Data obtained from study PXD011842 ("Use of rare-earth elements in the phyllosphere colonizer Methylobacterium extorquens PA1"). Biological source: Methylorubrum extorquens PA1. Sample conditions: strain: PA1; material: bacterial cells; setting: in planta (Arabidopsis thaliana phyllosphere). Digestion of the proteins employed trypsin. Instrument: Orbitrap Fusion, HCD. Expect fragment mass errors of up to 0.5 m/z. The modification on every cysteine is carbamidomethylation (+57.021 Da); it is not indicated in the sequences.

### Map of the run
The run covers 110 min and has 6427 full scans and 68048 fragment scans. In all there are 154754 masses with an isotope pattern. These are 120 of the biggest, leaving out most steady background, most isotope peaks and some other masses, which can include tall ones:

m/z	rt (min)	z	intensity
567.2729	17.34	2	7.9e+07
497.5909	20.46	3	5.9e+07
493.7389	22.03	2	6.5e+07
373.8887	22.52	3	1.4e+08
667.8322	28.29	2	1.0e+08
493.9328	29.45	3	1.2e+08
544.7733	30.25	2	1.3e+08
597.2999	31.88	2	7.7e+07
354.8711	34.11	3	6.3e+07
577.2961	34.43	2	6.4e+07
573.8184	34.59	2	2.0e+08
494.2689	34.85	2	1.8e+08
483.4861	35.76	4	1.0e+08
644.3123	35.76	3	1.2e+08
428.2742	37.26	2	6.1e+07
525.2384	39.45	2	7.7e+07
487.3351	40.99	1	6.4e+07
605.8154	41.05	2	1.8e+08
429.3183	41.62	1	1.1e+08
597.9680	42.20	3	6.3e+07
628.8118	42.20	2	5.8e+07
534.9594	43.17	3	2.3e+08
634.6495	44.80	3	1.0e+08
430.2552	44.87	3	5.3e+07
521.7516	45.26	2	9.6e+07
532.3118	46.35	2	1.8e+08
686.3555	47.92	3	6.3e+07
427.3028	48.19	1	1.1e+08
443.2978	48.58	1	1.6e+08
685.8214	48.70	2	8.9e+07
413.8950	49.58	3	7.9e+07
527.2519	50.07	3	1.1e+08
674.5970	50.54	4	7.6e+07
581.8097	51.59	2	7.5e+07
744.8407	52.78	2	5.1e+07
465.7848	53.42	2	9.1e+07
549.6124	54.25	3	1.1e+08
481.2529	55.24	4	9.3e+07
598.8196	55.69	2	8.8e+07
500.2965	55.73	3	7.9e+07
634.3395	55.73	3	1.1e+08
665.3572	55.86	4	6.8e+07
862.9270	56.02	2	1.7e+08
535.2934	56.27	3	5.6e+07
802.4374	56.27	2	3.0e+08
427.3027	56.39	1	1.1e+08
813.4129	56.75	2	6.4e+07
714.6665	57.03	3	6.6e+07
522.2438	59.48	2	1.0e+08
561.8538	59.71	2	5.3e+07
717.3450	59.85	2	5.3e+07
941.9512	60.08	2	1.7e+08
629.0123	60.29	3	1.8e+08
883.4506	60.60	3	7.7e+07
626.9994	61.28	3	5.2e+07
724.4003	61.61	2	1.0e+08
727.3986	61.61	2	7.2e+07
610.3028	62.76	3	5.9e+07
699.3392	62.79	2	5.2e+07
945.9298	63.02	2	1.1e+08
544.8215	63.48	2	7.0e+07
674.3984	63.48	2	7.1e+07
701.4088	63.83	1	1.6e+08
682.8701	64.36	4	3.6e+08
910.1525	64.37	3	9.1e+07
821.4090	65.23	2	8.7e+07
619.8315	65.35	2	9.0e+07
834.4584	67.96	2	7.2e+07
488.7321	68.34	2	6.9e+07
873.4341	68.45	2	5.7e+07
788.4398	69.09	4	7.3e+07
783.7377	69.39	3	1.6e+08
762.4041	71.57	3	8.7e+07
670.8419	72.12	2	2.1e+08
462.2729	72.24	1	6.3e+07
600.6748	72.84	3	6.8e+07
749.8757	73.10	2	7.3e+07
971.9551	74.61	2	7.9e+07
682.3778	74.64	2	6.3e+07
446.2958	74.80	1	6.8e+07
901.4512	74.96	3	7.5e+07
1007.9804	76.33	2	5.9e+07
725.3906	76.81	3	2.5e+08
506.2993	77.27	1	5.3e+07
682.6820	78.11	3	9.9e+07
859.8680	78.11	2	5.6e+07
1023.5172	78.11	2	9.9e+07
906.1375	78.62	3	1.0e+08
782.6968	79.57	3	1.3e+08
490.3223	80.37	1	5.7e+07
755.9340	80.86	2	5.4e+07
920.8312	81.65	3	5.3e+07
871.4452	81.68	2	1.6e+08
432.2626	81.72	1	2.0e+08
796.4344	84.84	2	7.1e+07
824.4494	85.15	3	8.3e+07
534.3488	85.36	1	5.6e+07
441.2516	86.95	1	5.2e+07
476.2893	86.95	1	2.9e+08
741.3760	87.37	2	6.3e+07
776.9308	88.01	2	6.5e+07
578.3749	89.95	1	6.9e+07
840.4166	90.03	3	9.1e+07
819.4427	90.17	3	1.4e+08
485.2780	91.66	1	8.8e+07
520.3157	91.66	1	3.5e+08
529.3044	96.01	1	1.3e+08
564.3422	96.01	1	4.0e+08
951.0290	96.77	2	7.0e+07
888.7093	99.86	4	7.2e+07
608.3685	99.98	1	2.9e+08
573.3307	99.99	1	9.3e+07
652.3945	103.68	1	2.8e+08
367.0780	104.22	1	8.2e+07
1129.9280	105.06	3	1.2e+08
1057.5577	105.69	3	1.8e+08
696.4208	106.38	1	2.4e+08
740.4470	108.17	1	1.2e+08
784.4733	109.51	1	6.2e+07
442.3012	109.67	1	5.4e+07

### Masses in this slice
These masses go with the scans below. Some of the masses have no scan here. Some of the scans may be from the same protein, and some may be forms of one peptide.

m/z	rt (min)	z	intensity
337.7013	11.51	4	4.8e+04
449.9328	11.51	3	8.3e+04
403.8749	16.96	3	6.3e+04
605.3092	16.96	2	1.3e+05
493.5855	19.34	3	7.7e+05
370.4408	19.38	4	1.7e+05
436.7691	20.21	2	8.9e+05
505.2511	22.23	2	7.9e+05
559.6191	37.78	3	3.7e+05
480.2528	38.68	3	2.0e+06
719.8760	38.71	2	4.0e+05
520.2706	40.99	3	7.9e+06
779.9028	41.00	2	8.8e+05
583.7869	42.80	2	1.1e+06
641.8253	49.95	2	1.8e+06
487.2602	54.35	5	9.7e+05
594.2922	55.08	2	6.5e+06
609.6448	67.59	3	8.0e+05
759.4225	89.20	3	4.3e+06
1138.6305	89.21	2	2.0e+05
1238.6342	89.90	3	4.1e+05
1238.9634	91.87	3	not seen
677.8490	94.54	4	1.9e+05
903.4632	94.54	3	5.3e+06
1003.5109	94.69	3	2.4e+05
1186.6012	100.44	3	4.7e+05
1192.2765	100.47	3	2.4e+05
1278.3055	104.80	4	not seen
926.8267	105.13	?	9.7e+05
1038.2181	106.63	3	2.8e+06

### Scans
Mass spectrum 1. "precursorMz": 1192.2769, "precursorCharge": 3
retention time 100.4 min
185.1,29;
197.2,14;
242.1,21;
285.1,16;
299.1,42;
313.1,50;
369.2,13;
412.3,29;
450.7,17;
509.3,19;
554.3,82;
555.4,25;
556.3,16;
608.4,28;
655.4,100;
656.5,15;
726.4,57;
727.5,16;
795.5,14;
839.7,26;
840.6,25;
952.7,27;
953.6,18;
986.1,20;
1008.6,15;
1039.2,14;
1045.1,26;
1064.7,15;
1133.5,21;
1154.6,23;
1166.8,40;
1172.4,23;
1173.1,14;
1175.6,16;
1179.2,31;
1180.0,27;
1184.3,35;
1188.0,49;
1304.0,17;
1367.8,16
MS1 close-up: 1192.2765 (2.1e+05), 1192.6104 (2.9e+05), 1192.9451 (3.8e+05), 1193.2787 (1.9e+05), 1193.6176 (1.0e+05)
Annotation: 185.1 b2 | 242.1 b3 | 313.1 b4 | 412.3 b5 | 509.3 b6 | 554.3 y5 | 555.4 y5 isotope | 608.4 b7 | 655.4 y6 | 656.5 y6 isotope | 726.4 y7 | 727.5 y7 isotope | 839.7 y8 | 952.7 y9 | 953.6 y9 isotope | 1166.8 b12
Best candidate: AIGAVPVPTVM[+15.9949]NGGGFGPTGNDYYGNVLLATPQGPR selected as M+1 (0.60); else AIGAVPVPTVM[+15.9949]N[+0.9840]GGGFGPTGNDYYGNVLLATPQGPR (0.15); else AIGAVPVPTVM[+15.9949]NGGGFGPTGNDYYGN[+0.9840]VLLATPQGPR (0.05)
The 1 Da shift has two readings: isotope or deamidation.
From: Uncharacterized protein (BK022_11930, A0A1S1P5M9, Methylorubrum extorquens)

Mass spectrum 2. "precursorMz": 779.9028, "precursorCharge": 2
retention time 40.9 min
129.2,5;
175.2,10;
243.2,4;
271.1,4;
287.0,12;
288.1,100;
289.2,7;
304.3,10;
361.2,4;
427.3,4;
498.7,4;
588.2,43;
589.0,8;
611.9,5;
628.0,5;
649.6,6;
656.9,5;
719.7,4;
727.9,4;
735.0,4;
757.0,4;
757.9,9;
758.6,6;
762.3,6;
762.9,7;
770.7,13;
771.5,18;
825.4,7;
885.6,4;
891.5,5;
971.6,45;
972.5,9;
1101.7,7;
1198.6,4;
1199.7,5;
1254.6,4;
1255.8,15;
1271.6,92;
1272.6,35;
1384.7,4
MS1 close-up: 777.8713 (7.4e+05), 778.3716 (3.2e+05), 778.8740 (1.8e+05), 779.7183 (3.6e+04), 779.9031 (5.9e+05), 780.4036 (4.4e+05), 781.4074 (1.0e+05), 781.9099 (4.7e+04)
Annotation: 175.2 y1 | 271.1 y2-NH3 | 287.0 b2-NH3 | 288.1 y2 | 304.3 b2 | 361.2 b3 | 588.2 y5 | 589.0 y5 isotope | 770.7 p-H2O++ | 891.5 y8 | 971.6 b9 | 972.5 b9 isotope | 1101.7 y10 | 1198.6 y11 | 1254.6 b12-NH3 | 1255.8 y12 | 1271.6 b12 | 1272.6 b12 isotope | 1384.7 b13
Best candidate: FRGPPISTDGQDLR (0.99)
From: Uncharacterized protein (BK022_11930, A0A1S1P5M9, Methylorubrum extorquens)

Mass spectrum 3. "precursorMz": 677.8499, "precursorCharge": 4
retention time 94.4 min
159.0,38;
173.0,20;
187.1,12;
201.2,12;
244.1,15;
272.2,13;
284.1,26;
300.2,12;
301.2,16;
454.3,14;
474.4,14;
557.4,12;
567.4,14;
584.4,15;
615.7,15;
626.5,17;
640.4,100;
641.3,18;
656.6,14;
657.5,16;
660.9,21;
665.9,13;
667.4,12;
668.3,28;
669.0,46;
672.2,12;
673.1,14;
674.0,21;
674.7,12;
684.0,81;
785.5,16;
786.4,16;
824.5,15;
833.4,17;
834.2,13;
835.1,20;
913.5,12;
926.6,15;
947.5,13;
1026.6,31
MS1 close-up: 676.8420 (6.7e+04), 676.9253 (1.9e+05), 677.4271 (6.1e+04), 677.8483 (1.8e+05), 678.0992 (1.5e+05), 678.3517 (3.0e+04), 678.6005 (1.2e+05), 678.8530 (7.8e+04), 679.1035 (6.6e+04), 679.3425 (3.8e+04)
Annotation: 159.0 W immonium | 284.1 y2 or b3-NH3 | 301.2 b3 | 454.3 b5-NH3 | 567.4 b6-NH3 or y5-H2O | 584.4 b6 | 640.4 y12++ | 672.2 b12++ | 684.0 y13++ | 785.5 y7 | 824.5 y15-H2O++ | 913.5 y8 | 926.6 y17++ | 1026.6 y9
Best candidate: ANDLGIICSVWLSPGVIQAESVDHK (0.90)
From: Formaldehyde-activating enzyme (KEC54_17400, A0AAX3W9U8, Methylorubrum extorquens)

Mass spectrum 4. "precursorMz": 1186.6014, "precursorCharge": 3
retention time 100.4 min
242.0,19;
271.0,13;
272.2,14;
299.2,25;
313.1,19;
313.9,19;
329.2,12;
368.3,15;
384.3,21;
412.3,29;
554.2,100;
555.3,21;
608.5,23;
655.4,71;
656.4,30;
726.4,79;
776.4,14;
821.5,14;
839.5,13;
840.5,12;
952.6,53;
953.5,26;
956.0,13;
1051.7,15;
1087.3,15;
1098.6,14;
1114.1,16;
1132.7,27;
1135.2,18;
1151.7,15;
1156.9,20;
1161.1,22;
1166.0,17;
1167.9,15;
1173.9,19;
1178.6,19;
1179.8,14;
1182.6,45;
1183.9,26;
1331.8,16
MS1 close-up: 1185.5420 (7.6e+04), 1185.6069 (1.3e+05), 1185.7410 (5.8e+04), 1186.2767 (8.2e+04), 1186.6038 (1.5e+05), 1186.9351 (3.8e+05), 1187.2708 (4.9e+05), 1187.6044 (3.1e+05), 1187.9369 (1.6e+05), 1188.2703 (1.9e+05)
Annotation: 242.0 b3 | 272.2 y2 | 313.1 b4 | 329.2 y3 | 384.3 a5 | 412.3 b5 | 554.2 y5 | 555.3 y5 isotope | 608.5 b7 | 655.4 y6 | 656.4 y6 isotope | 726.4 y7 | 821.5 y8-H2O | 839.5 y8 | 952.6 y9 | 953.5 y9 isotope | 1051.7 y10 | 1087.3 b23++ | 1132.7 b12-H2O
Best candidate: AIGAVPVPTVMNGGGFGPTGNDYYGNVLLATPQGPR (0.90)
From: Uncharacterized protein (BK022_11930, A0A1S1P5M9, Methylorubrum extorquens)

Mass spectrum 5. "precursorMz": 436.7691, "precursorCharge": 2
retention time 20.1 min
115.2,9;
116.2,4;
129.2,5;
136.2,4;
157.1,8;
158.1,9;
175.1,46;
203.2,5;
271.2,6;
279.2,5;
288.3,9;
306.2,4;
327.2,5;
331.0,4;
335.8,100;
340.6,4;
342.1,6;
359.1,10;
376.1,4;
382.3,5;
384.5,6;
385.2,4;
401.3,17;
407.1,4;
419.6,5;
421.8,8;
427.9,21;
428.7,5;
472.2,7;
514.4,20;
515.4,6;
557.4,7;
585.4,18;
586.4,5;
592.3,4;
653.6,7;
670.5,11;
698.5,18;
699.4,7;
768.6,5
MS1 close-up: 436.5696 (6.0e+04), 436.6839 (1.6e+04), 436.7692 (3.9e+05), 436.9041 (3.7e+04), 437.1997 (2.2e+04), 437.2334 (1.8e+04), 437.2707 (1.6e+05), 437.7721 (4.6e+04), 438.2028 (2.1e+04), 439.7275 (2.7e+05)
Annotation: 157.1 y1-H2O | 158.1 y1-NH3 | 175.1 y1 or a2 | 203.2 b2 | 271.2 y2-NH3 | 288.3 y2 | 335.8 y5++ | 342.1 b3-NH3 | 359.1 b3 | 401.3 y3 | 427.9 p-H2O++ | 472.2 b4 | 514.4 y4 | 515.4 y4 isotope | 585.4 b5 | 586.4 b5 isotope | 670.5 y5 | 698.5 b6 | 699.4 b6 isotope
Best candidate: SDRIILR (0.95)
From: Formaldehyde-activating enzyme (KEC54_17400, A0AAX3W9U8, Methylorubrum extorquens)

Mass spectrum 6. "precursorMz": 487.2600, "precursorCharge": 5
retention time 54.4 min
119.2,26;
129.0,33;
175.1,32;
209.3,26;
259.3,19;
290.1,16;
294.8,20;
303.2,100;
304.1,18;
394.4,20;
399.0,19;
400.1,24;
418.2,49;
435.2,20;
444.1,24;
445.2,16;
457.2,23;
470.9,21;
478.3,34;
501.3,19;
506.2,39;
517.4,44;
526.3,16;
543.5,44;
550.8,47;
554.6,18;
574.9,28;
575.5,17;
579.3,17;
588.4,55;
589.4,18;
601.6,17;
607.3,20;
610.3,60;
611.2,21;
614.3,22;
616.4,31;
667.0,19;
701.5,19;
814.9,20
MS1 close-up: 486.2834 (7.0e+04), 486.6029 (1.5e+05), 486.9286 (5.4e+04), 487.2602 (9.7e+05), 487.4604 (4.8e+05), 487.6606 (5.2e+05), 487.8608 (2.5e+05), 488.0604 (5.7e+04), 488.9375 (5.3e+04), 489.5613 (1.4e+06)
Annotation: 175.1 y1 | 259.3 y4++ | 294.8 y5++ | 303.2 y2 | 418.2 y3 | 517.4 y4 | 543.5 y15+++ | 550.8 y10++ | 554.6 b15+++ | 574.9 b10++ | 579.3 a5 | 588.4 y5 | 589.4 y5 isotope | 607.3 b5 or y11++ | 610.3 b11++ | 667.0 b12++ | 701.5 y6 | 814.9 y15++
Best candidate: TCHAHPTLTEAIKEAALAVDKR (0.99)
From: Dihydrolipoyl dehydrogenase (lpd, A0A2N9AUD6, Methylorubrum extorquens)

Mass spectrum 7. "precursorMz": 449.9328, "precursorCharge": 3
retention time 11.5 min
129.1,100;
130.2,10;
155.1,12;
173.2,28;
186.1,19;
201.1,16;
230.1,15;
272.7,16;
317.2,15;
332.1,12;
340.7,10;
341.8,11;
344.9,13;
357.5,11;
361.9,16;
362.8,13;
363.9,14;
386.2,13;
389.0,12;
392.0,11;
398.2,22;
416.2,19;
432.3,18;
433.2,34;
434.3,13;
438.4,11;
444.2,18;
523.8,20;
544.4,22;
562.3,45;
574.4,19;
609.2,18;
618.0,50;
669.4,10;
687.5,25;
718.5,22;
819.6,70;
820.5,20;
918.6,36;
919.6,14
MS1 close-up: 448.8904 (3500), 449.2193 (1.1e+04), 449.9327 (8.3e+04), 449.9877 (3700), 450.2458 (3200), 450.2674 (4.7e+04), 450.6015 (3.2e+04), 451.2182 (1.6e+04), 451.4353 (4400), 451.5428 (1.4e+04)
Annotation: 129.1 y1-H2O | 173.2 a2 | 201.1 b2 | 433.2 y4 | 434.3 y4 isotope | 444.2 p-H2O+++ | 523.8 y10++ | 562.3 y5 | 574.4 y11++ | 618.0 y12++ | 669.4 b7-H2O | 687.5 b7 | 718.5 y7 | 819.6 y8 | 820.5 y8 isotope | 918.6 y9 | 919.6 y9 isotope
Best candidate: LSTKVTGVETGKK (0.99)
From: Dihydrolipoyl dehydrogenase (lpd, A0A2N9AUD6, Methylorubrum extorquens)

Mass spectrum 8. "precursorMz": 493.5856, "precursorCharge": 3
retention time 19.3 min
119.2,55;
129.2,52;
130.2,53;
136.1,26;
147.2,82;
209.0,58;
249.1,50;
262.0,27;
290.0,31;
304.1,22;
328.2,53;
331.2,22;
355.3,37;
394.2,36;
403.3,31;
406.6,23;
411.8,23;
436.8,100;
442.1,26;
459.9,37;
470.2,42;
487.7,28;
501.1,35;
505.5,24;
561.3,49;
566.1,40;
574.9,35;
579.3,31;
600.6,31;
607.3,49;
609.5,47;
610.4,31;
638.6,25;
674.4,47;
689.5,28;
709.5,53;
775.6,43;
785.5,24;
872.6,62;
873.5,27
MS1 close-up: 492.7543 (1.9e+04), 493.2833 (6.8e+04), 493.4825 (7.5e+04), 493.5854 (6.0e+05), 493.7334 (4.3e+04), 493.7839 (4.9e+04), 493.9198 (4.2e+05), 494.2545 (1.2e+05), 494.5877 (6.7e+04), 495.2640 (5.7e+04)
Annotation: 129.2 y1-H2O | 147.2 y1 | 262.0 b2 | 304.1 b5++ | 331.2 y3 | 403.3 b7++ | 406.6 y11+++ | 436.8 y8++ | 459.9 b8++ | 470.2 b4 | 487.7 p-H2O+++ | 505.5 y9++ | 561.3 y5 | 574.9 b10++ | 607.3 b5 | 609.5 y11++ | 674.4 y6 | 689.5 y12++ | 775.6 y7 | 872.6 y8 | 873.5 y8 isotope
Best candidate: TCHAHPTLTEAIK (0.99)
From: Dihydrolipoyl dehydrogenase (lpd, A0A2N9AUD6, Methylorubrum extorquens)

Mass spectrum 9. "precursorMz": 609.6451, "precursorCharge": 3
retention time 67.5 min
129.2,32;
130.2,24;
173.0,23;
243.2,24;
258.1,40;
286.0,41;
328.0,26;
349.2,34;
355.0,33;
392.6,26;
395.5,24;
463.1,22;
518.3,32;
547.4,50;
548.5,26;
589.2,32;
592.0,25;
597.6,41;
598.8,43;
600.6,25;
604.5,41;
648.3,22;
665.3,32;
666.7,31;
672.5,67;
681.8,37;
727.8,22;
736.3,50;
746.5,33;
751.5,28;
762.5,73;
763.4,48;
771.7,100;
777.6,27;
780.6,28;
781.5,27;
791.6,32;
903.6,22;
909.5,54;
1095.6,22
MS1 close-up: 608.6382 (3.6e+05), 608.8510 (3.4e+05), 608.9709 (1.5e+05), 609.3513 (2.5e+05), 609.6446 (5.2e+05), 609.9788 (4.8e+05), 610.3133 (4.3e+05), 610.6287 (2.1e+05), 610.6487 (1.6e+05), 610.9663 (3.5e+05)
Annotation: 173.0 b2 | 258.1 a3 | 395.5 b8++ | 518.3 y5 | 597.6 y11++ | 648.3 y6-NH3 | 665.3 y6 | 736.3 y13++ | 762.5 y7 | 771.7 y14++ | 909.5 y8
Best candidate: DGIAYNVGKFPFTANGR (0.99)
From: Dihydrolipoyl dehydrogenase (lpd, A0A2N9AUD6, Methylorubrum extorquens)

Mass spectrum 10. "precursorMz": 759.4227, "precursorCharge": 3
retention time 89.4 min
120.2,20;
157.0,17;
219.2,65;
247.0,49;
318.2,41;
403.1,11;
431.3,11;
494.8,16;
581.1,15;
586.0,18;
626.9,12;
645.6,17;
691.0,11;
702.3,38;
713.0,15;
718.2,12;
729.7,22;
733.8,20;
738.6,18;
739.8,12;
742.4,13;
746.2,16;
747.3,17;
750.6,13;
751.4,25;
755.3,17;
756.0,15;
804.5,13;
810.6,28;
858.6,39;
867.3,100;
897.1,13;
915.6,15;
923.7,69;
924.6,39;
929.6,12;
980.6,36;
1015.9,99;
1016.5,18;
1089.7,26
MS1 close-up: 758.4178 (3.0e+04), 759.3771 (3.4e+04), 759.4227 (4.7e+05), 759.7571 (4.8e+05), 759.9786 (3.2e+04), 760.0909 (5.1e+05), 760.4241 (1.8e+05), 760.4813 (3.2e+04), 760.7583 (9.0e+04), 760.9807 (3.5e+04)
Annotation: 120.2 F immonium | 219.2 a2 | 247.0 b2 | 318.2 b3 | 431.3 b4 | 645.6 y11++ | 702.3 y12++ | 742.4 b7-NH3 | 750.6 y13-H2O++ | 867.3 y15++ | 923.7 y16++ | 1015.9 y18++
Best candidate: VFALLNTDIMVRPVTLCVSK (0.90)
From: Formaldehyde-activating enzyme (KEC54_17400, A0AAX3W9U8, Methylorubrum extorquens)

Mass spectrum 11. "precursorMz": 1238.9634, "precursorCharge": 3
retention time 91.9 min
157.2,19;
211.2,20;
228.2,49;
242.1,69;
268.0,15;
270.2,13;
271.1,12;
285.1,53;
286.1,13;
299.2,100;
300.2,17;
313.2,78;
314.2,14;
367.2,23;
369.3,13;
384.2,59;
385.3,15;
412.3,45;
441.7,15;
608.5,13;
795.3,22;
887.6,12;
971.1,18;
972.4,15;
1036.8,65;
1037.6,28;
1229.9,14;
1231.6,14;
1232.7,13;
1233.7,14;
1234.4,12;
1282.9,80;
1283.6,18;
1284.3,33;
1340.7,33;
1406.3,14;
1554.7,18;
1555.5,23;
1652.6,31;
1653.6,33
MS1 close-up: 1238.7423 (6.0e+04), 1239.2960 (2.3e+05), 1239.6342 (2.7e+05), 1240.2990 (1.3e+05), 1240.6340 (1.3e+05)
Annotation: 242.1 b3 | 313.2 b4 | 384.2 a5 | 412.3 b5 | 441.7 y8++ | 608.5 b7 | 887.6 b10-H2O | 1036.8 y30+++ or b11 | 1282.9 y25++ | 1554.7 y30++ | 1652.6 y32++
Best candidate: AIGAVPVPTVMN[+0.9840]GGGFGPTGNDYYGNVLLATPQGPRR (0.45); else AIGAVPVPTVMNGGGFGPTGNDYYGN[+0.9840]VLLATPQGPRR (0.05)
Positional isomers that this scan does not fully resolve.
From: Uncharacterized protein (BK022_11930, A0A1S1P5M9, Methylorubrum extorquens), if the peptide is right

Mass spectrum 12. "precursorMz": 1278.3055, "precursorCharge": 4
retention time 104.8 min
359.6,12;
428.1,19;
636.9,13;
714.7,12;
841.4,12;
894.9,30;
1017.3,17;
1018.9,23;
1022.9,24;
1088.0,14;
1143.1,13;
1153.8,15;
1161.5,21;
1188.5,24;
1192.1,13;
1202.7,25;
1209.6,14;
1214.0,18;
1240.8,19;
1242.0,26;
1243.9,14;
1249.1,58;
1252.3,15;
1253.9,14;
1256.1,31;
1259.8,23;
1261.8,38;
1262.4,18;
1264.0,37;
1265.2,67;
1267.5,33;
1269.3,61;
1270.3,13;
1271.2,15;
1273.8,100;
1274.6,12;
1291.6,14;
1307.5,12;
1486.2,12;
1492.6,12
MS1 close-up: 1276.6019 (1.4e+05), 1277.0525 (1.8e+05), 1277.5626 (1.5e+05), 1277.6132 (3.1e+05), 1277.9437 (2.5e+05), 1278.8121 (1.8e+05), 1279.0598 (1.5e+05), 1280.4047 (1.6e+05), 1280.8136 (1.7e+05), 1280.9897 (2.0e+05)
Annotation: no assignments
Best candidate: unknown

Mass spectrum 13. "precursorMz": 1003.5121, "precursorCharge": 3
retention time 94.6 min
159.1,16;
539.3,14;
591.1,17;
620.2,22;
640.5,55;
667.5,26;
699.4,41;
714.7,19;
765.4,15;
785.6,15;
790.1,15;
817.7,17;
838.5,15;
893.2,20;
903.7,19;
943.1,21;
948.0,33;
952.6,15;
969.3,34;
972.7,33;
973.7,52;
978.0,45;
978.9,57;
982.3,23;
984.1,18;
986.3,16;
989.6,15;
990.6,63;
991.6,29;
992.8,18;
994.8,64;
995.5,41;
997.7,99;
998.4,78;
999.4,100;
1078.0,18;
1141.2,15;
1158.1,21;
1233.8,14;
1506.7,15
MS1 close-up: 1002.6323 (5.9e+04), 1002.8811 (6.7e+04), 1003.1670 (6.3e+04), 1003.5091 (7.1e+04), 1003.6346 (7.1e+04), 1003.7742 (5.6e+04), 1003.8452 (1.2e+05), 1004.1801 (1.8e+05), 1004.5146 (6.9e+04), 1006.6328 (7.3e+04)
Annotation: no assignments
Best candidate: unassigned

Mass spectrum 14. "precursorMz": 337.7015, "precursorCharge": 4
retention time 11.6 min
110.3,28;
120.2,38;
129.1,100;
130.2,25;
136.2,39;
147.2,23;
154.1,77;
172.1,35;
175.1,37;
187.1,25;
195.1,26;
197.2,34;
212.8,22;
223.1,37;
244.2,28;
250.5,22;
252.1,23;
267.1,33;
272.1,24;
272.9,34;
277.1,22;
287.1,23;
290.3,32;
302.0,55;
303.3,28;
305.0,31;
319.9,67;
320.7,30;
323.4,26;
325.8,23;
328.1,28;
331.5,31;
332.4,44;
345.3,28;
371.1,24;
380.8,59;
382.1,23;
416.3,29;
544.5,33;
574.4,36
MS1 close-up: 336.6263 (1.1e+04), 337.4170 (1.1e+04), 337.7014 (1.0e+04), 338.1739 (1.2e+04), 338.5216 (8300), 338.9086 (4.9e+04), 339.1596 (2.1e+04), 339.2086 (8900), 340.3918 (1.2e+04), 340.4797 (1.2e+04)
Annotation: 129.1 y1-H2O | 147.2 y1 | 302.0 b3 | 331.5 y6++ | 332.4 y3 | 416.3 y4-NH3 | 574.4 y11++
Best candidate: LSTKVTGVETGKK (0.90)
From: Dihydrolipoyl dehydrogenase (lpd, A0A2N9AUD6, Methylorubrum extorquens)

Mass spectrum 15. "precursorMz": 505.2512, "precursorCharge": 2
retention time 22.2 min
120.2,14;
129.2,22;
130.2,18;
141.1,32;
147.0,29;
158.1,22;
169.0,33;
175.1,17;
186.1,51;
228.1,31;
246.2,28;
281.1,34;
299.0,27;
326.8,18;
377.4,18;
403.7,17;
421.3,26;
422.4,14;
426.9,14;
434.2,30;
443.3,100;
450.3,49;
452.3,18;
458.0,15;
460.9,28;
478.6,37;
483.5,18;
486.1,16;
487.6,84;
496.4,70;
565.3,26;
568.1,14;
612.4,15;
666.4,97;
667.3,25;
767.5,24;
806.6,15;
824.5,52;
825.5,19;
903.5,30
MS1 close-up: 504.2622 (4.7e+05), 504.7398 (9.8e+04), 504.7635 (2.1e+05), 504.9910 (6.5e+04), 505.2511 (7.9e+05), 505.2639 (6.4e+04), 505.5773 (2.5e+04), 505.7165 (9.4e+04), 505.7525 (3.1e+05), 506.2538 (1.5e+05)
Annotation: 120.2 F immonium | 147.0 y1 | 158.1 a2 | 169.0 b2-NH3 | 186.1 b2 | 228.1 y2-H2O | 246.2 y2 | 450.3 y4 | 460.9 y9-H2O++ | 496.4 p-H2O++ | 565.3 y5 | 666.4 y6 | 667.3 y6 isotope | 767.5 y7 | 824.5 y8 | 825.5 y8 isotope
Best candidate: ANGTTDGFVK (0.99)
From: Dihydrolipoyl dehydrogenase (lpd, A0A2N9AUD6, Methylorubrum extorquens)

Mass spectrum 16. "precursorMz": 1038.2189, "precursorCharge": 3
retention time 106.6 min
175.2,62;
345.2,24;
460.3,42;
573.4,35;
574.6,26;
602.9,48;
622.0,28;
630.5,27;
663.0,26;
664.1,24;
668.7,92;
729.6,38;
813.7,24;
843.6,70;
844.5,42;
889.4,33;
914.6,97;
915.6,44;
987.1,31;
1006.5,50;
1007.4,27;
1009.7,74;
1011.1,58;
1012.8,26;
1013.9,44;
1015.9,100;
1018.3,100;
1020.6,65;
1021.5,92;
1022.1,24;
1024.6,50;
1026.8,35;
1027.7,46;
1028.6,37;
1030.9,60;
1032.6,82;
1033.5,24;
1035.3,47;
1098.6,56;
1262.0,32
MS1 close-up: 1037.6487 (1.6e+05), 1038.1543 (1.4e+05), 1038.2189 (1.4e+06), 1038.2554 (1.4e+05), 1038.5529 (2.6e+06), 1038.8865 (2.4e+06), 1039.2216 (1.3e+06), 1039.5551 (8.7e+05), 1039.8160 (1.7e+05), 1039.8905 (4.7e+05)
Annotation: 175.2 y1 | 345.2 y3 | 460.3 y4 | 573.4 y5 | 630.5 b6 | 668.7 b12++ | 729.6 y7 | 843.6 y8 | 844.5 y8 isotope | 889.4 y17++ | 914.6 y9 | 915.6 y9 isotope | 1027.7 y10 | 1028.6 y10 isotope | 1032.6 p-H2O+++ | 1098.6 y11
Best candidate: VSVTENKYTSILMGTVQYAIANGVLDAVR (0.90)
From: Formaldehyde-activating enzyme (KEC54_17400, A0AAX3W9U8, Methylorubrum extorquens)

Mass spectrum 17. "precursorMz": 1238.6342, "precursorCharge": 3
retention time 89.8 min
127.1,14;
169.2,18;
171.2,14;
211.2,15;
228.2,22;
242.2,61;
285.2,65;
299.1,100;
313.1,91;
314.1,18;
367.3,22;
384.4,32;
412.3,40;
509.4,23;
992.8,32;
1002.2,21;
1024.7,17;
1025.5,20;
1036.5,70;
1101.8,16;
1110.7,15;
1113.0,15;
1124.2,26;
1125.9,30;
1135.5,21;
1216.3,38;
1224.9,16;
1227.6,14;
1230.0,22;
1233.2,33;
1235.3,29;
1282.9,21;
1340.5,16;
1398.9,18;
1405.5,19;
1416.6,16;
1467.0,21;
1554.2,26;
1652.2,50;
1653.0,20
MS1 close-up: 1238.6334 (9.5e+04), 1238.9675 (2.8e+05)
Compared with scan 4, the neutral mass is about 156.10 Da heavier. Shared peaks include that scan's b3, b4 and b5.
Annotation: 242.2 b3 | 313.1 b4 | 412.3 b5 | 509.4 b6 | 1036.5 y30+++ or b11 | 1101.8 y32+++ | 1282.9 y25++ | 1405.5 y27++ | 1416.6 b29++ | 1554.2 y30++ | 1652.2 y32++
Best candidate: AIGAVPVPTVMNGGGFGPTGNDYYGNVLLATPQGPRR (0.60)
From: Uncharacterized protein (BK022_11930, A0A1S1P5M9, Methylorubrum extorquens), if the peptide is right

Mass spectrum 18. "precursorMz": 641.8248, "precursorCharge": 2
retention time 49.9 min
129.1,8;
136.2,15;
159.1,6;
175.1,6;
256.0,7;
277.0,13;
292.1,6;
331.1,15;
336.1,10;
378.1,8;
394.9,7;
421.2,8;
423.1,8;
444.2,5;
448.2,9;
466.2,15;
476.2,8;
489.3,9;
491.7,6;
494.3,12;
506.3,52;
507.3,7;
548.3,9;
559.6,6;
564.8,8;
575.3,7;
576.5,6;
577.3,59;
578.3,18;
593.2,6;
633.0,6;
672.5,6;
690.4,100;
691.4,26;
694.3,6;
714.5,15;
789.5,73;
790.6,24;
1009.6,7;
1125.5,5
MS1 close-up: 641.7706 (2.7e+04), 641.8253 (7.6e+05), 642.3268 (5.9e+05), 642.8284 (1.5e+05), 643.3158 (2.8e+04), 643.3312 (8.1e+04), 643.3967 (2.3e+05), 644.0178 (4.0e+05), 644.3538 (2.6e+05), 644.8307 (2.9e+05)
Annotation: 136.2 Y immonium | 159.1 b2 | 175.1 y1 | 256.0 b3-H2O | 331.1 b4 | 466.2 a5 | 476.2 b5-H2O | 489.3 y4-NH3 | 494.3 b5 | 506.3 y4 | 507.3 y4 isotope | 575.3 b6-H2O | 577.3 y5 | 578.3 y5 isotope | 593.2 b6 | 633.0 p-H2O++ | 690.4 y6 | 691.4 y6 isotope | 789.5 y7 | 790.6 y7 isotope | 1009.6 y9
Best candidate: ASDGYVLAPAYR (0.99)
From: Uncharacterized protein (BK022_11930, A0A1S1P5M9, Methylorubrum extorquens)

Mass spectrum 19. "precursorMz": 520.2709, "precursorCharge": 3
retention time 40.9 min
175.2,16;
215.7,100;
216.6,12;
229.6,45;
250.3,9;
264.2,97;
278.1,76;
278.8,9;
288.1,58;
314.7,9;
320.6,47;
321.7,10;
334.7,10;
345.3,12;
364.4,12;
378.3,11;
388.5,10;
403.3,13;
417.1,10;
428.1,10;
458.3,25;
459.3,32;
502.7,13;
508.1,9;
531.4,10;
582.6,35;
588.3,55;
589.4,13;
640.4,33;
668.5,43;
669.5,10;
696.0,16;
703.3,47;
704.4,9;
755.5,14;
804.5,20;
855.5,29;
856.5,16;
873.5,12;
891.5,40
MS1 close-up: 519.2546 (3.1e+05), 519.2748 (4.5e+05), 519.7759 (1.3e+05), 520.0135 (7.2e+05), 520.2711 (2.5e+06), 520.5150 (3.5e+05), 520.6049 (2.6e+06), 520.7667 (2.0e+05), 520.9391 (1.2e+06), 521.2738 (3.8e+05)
Same neutral mass as scan 2, in a different charge state and at about the same time. Recurring here: scan 2's y1, y2, y5 and y8.
Annotation: 175.2 y1 | 229.6 b4++ | 278.1 b5++ | 288.1 y2 | 334.7 b6++ | 378.3 b7++ | 403.3 y3 | 458.3 b4 | 502.7 y9++ | 531.4 y4 | 588.3 y5 | 589.4 y5 isotope | 640.4 a6 | 668.5 b6 | 669.5 b6 isotope | 703.3 y6 | 704.4 y6 isotope | 755.5 b7 | 804.5 y7 | 891.5 y8
Best candidate: FRGPPISTDGQDLR (0.99)
From: Uncharacterized protein (BK022_11930, A0A1S1P5M9, Methylorubrum extorquens)

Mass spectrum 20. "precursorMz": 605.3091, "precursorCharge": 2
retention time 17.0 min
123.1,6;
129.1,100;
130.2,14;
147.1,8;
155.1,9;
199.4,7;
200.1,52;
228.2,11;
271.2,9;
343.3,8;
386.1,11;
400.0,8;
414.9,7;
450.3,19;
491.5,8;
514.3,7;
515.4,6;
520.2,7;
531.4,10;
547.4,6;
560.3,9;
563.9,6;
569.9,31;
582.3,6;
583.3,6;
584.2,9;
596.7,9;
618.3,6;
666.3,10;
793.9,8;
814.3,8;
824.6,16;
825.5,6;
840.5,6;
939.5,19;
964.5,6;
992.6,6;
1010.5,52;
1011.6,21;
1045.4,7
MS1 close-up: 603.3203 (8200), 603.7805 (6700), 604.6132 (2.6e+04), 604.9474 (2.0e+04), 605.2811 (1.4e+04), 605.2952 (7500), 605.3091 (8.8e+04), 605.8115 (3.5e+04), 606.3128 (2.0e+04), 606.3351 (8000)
Compared with scan 15, the neutral mass is about 200.12 Da heavier. The peaks in common include that scan's y1, y4, y6 and y8. Shifted by that mass: that scan's b2 to 386.1 (b4 here).
Annotation: 129.1 y1-H2O | 147.1 y1 | 200.1 b2 | 228.2 y2-H2O | 271.2 b3 | 386.1 b4 | 450.3 y4 | 547.4 y5-H2O | 569.9 y11++ | 666.3 y6 | 824.6 y8 | 825.5 y8 isotope | 939.5 y9 | 964.5 b10 | 992.6 y10-H2O | 1010.5 y10 | 1011.6 y10 isotope | 1045.4 b11-H2O
Best candidate: AKAN[+0.9840]GTTDGFVK (0.98)
From: Dihydrolipoyl dehydrogenase (lpd, A0A2N9AUD6, Methylorubrum extorquens)

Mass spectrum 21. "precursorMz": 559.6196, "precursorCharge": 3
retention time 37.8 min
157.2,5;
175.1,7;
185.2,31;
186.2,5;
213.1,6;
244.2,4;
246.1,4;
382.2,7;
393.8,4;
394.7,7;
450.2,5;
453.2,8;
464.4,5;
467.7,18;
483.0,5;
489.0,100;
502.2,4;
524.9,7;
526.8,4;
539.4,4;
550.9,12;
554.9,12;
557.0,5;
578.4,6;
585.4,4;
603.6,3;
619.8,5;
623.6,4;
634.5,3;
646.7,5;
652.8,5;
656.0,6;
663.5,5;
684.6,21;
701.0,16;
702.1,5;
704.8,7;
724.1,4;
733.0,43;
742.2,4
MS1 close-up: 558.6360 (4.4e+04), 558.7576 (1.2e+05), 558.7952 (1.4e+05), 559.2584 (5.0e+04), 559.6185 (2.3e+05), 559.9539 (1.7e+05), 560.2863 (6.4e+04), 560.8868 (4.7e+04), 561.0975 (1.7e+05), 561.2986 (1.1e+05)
Annotation: 175.1 y1 | 185.2 a2 | 213.1 b2 | 450.2 y3 | 489.0 y13+++ | 524.9 y9++ | 578.4 y4 | 656.0 y11++ | 684.6 y12++ | 733.0 y13++
Best candidate: VLPGM[+15.9949]DGEVGKQFQR (0.99)
From: Dihydrolipoyl dehydrogenase (lpd, A0A2N9AUD6, Methylorubrum extorquens)

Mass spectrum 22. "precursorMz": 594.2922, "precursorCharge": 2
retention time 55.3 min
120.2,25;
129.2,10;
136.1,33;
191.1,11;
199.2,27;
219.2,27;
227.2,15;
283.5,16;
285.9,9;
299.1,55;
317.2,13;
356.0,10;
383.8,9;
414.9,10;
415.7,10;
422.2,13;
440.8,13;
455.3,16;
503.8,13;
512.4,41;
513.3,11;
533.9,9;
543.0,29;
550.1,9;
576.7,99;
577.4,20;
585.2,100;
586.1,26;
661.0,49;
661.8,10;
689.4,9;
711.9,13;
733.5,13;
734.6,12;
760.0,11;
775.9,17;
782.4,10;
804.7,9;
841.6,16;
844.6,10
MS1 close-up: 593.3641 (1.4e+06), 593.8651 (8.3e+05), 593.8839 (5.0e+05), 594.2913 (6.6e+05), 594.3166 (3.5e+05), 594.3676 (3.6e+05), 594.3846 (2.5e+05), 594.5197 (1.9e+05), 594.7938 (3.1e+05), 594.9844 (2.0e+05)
Annotation: 299.1 a2 | 317.2 y3 | 455.3 b3 | 585.2 p-H2O++ | 733.5 y7
Best candidate: YYQMGIDGKI (0.20); else YYQMGLDGKI (0.20)
Mass alone cannot separate the I and L versions.
From: Formaldehyde-activating enzyme (KEC54_17400, A0AAX3W9U8, Methylorubrum extorquens), if the peptide is right

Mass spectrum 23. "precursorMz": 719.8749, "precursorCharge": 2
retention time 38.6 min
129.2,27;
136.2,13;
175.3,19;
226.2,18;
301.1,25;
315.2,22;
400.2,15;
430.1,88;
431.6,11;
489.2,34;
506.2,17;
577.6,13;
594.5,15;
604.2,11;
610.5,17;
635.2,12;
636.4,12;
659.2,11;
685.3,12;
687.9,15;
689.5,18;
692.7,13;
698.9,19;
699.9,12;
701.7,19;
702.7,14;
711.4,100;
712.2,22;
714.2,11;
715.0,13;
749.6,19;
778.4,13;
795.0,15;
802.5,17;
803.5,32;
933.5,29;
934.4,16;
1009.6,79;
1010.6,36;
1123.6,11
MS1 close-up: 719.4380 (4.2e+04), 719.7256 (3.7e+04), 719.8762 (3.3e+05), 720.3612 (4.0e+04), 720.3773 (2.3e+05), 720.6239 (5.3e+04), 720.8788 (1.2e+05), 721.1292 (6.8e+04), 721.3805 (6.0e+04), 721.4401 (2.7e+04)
Against scan 18, the neutral mass is about 156.10 Da heavier. The peaks in common include scan 18's y1, y4 and y9. Moved by the same mass: that scan's b2 to 315.2 (b3 here), b6 to 749.6 (b7 here).
Annotation: 129.2 a1 | 136.2 Y immonium | 175.3 y1 | 315.2 b3 | 430.1 b4 | 489.2 y4-NH3 | 506.2 y4 | 711.4 p-H2O++ | 749.6 b7 | 933.5 b9 | 934.4 b9 isotope | 1009.6 y9 | 1010.6 y9 isotope
Best candidate: RASDGYVLAPAYR (0.99)
From: Uncharacterized protein (BK022_11930, A0A1S1P5M9, Methylorubrum extorquens)

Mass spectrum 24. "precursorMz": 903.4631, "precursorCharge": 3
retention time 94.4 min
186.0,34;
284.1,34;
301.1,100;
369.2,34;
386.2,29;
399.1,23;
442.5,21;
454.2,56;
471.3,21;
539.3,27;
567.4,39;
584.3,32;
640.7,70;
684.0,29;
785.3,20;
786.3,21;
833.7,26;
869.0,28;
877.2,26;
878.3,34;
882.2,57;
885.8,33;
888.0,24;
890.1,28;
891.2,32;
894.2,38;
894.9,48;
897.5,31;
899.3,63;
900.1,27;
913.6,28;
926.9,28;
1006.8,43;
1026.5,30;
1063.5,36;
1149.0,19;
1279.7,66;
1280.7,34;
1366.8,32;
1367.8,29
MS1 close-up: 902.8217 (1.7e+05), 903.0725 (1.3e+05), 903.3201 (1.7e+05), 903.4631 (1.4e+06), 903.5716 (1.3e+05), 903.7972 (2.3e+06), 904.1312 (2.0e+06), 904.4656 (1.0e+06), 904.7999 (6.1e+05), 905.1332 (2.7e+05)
The same neutral mass as scan 3, at another charge and at about the same time. Shared peaks include that scan's b3, b6, y7, y8, y9, y12++, y13++ and y17++.
Annotation: 186.0 b2 | 284.1 y2 | 301.1 b3 | 386.2 a4 | 399.1 y3 | 454.2 b5-NH3 | 471.3 b5 | 584.3 b6 | 640.7 y12++ | 684.0 y13++ | 785.3 y7 | 833.7 y15++ | 897.5 p-H2O+++ | 913.6 y8 | 926.9 y17++ | 1006.8 y18++ | 1026.5 y9 | 1279.7 y12 | 1280.7 y12 isotope | 1366.8 y13 | 1367.8 y13 isotope
Best candidate: ANDLGIICSVWLSPGVIQAESVDHK (0.99)
From: Formaldehyde-activating enzyme (KEC54_17400, A0AAX3W9U8, Methylorubrum extorquens)

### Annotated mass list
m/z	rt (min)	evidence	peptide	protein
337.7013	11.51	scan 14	LSTKVTGVETGKK	lpd
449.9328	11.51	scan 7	LSTKVTGVETGKK	lpd
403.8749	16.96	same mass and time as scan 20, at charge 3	AKAN[+0.9840]GTTDGFVK	lpd
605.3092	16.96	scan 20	AKAN[+0.9840]GTTDGFVK	lpd
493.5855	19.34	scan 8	TCHAHPTLTEAIK	lpd
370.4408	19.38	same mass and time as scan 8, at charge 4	TCHAHPTLTEAIK	lpd
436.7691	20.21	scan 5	SDRIILR	Formaldehyde-activating enzyme (A0AAX3W9U8)
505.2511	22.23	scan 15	ANGTTDGFVK	lpd
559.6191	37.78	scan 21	VLPGM[+15.9949]DGEVGKQFQR	lpd
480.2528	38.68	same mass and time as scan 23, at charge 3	RASDGYVLAPAYR	Uncharacterized protein (A0A1S1P5M9)
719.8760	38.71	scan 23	RASDGYVLAPAYR	Uncharacterized protein (A0A1S1P5M9)
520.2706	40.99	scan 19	FRGPPISTDGQDLR	Uncharacterized protein (A0A1S1P5M9)
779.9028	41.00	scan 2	FRGPPISTDGQDLR	Uncharacterized protein (A0A1S1P5M9)
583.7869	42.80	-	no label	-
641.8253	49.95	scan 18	ASDGYVLAPAYR	Uncharacterized protein (A0A1S1P5M9)
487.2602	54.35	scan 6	TCHAHPTLTEAIKEAALAVDKR	lpd
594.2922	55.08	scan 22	YYQMGIDGKI (only a guess)	Formaldehyde-activating enzyme (A0AAX3W9U8), if the peptide is right
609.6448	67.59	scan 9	DGIAYNVGKFPFTANGR	lpd
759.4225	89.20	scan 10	VFALLNTDIMVRPVTLCVSK	Formaldehyde-activating enzyme (A0AAX3W9U8)
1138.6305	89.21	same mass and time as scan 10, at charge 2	VFALLNTDIMVRPVTLCVSK	Formaldehyde-activating enzyme (A0AAX3W9U8)
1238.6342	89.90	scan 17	AIGAVPVPTVMNGGGFGPTGNDYYGNVLLATPQGPRR (uncertain)	Uncharacterized protein (A0A1S1P5M9), if the peptide is right
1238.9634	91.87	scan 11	AIGAVPVPTVMN[+0.9840]GGGFGPTGNDYYGNVLLATPQGPRR (only a guess)	Uncharacterized protein (A0A1S1P5M9), if the peptide is right
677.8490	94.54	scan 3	ANDLGIICSVWLSPGVIQAESVDHK	Formaldehyde-activating enzyme (A0AAX3W9U8)
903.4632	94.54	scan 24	ANDLGIICSVWLSPGVIQAESVDHK	Formaldehyde-activating enzyme (A0AAX3W9U8)
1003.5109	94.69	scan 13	no label	-
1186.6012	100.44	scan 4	AIGAVPVPTVMNGGGFGPTGNDYYGNVLLATPQGPR	Uncharacterized protein (A0A1S1P5M9)
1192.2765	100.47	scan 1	AIGAVPVPTVM[+15.9949]NGGGFGPTGNDYYGNVLLATPQGPR selected as M+1 (uncertain)	Uncharacterized protein (A0A1S1P5M9)
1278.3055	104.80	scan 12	no label	-
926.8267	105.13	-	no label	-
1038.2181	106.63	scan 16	VSVTENKYTSILMGTVQYAIANGVLDAVR	Formaldehyde-activating enzyme (A0AAX3W9U8)

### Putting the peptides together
- Scans 1, 2, 4, 18, 19 and 23: 4 peptides of Uncharacterized protein (BK022_11930, A0A1S1P5M9, Methylorubrum extorquens). These scans cover residues 48-110 of its 115 residues. Scans 11 and 17 may belong here too.
- Scans 3, 5, 10, 16 and 24: 4 peptides of Formaldehyde-activating enzyme (KEC54_17400, A0AAX3W9U8, Methylorubrum extorquens). These scans cover residues 2-8, 54-102 and 111-135 of its 182 residues. Scan 22 may belong here too.
- Scans 6, 7, 8, 9, 14, 15, 20 and 21: 7 peptides of Dihydrolipoyl dehydrogenase (lpd, A0A2N9AUD6, Methylorubrum extorquens). These scans cover residues 208-222, 233-245, 371-399 and 442-463 of its 467 residues.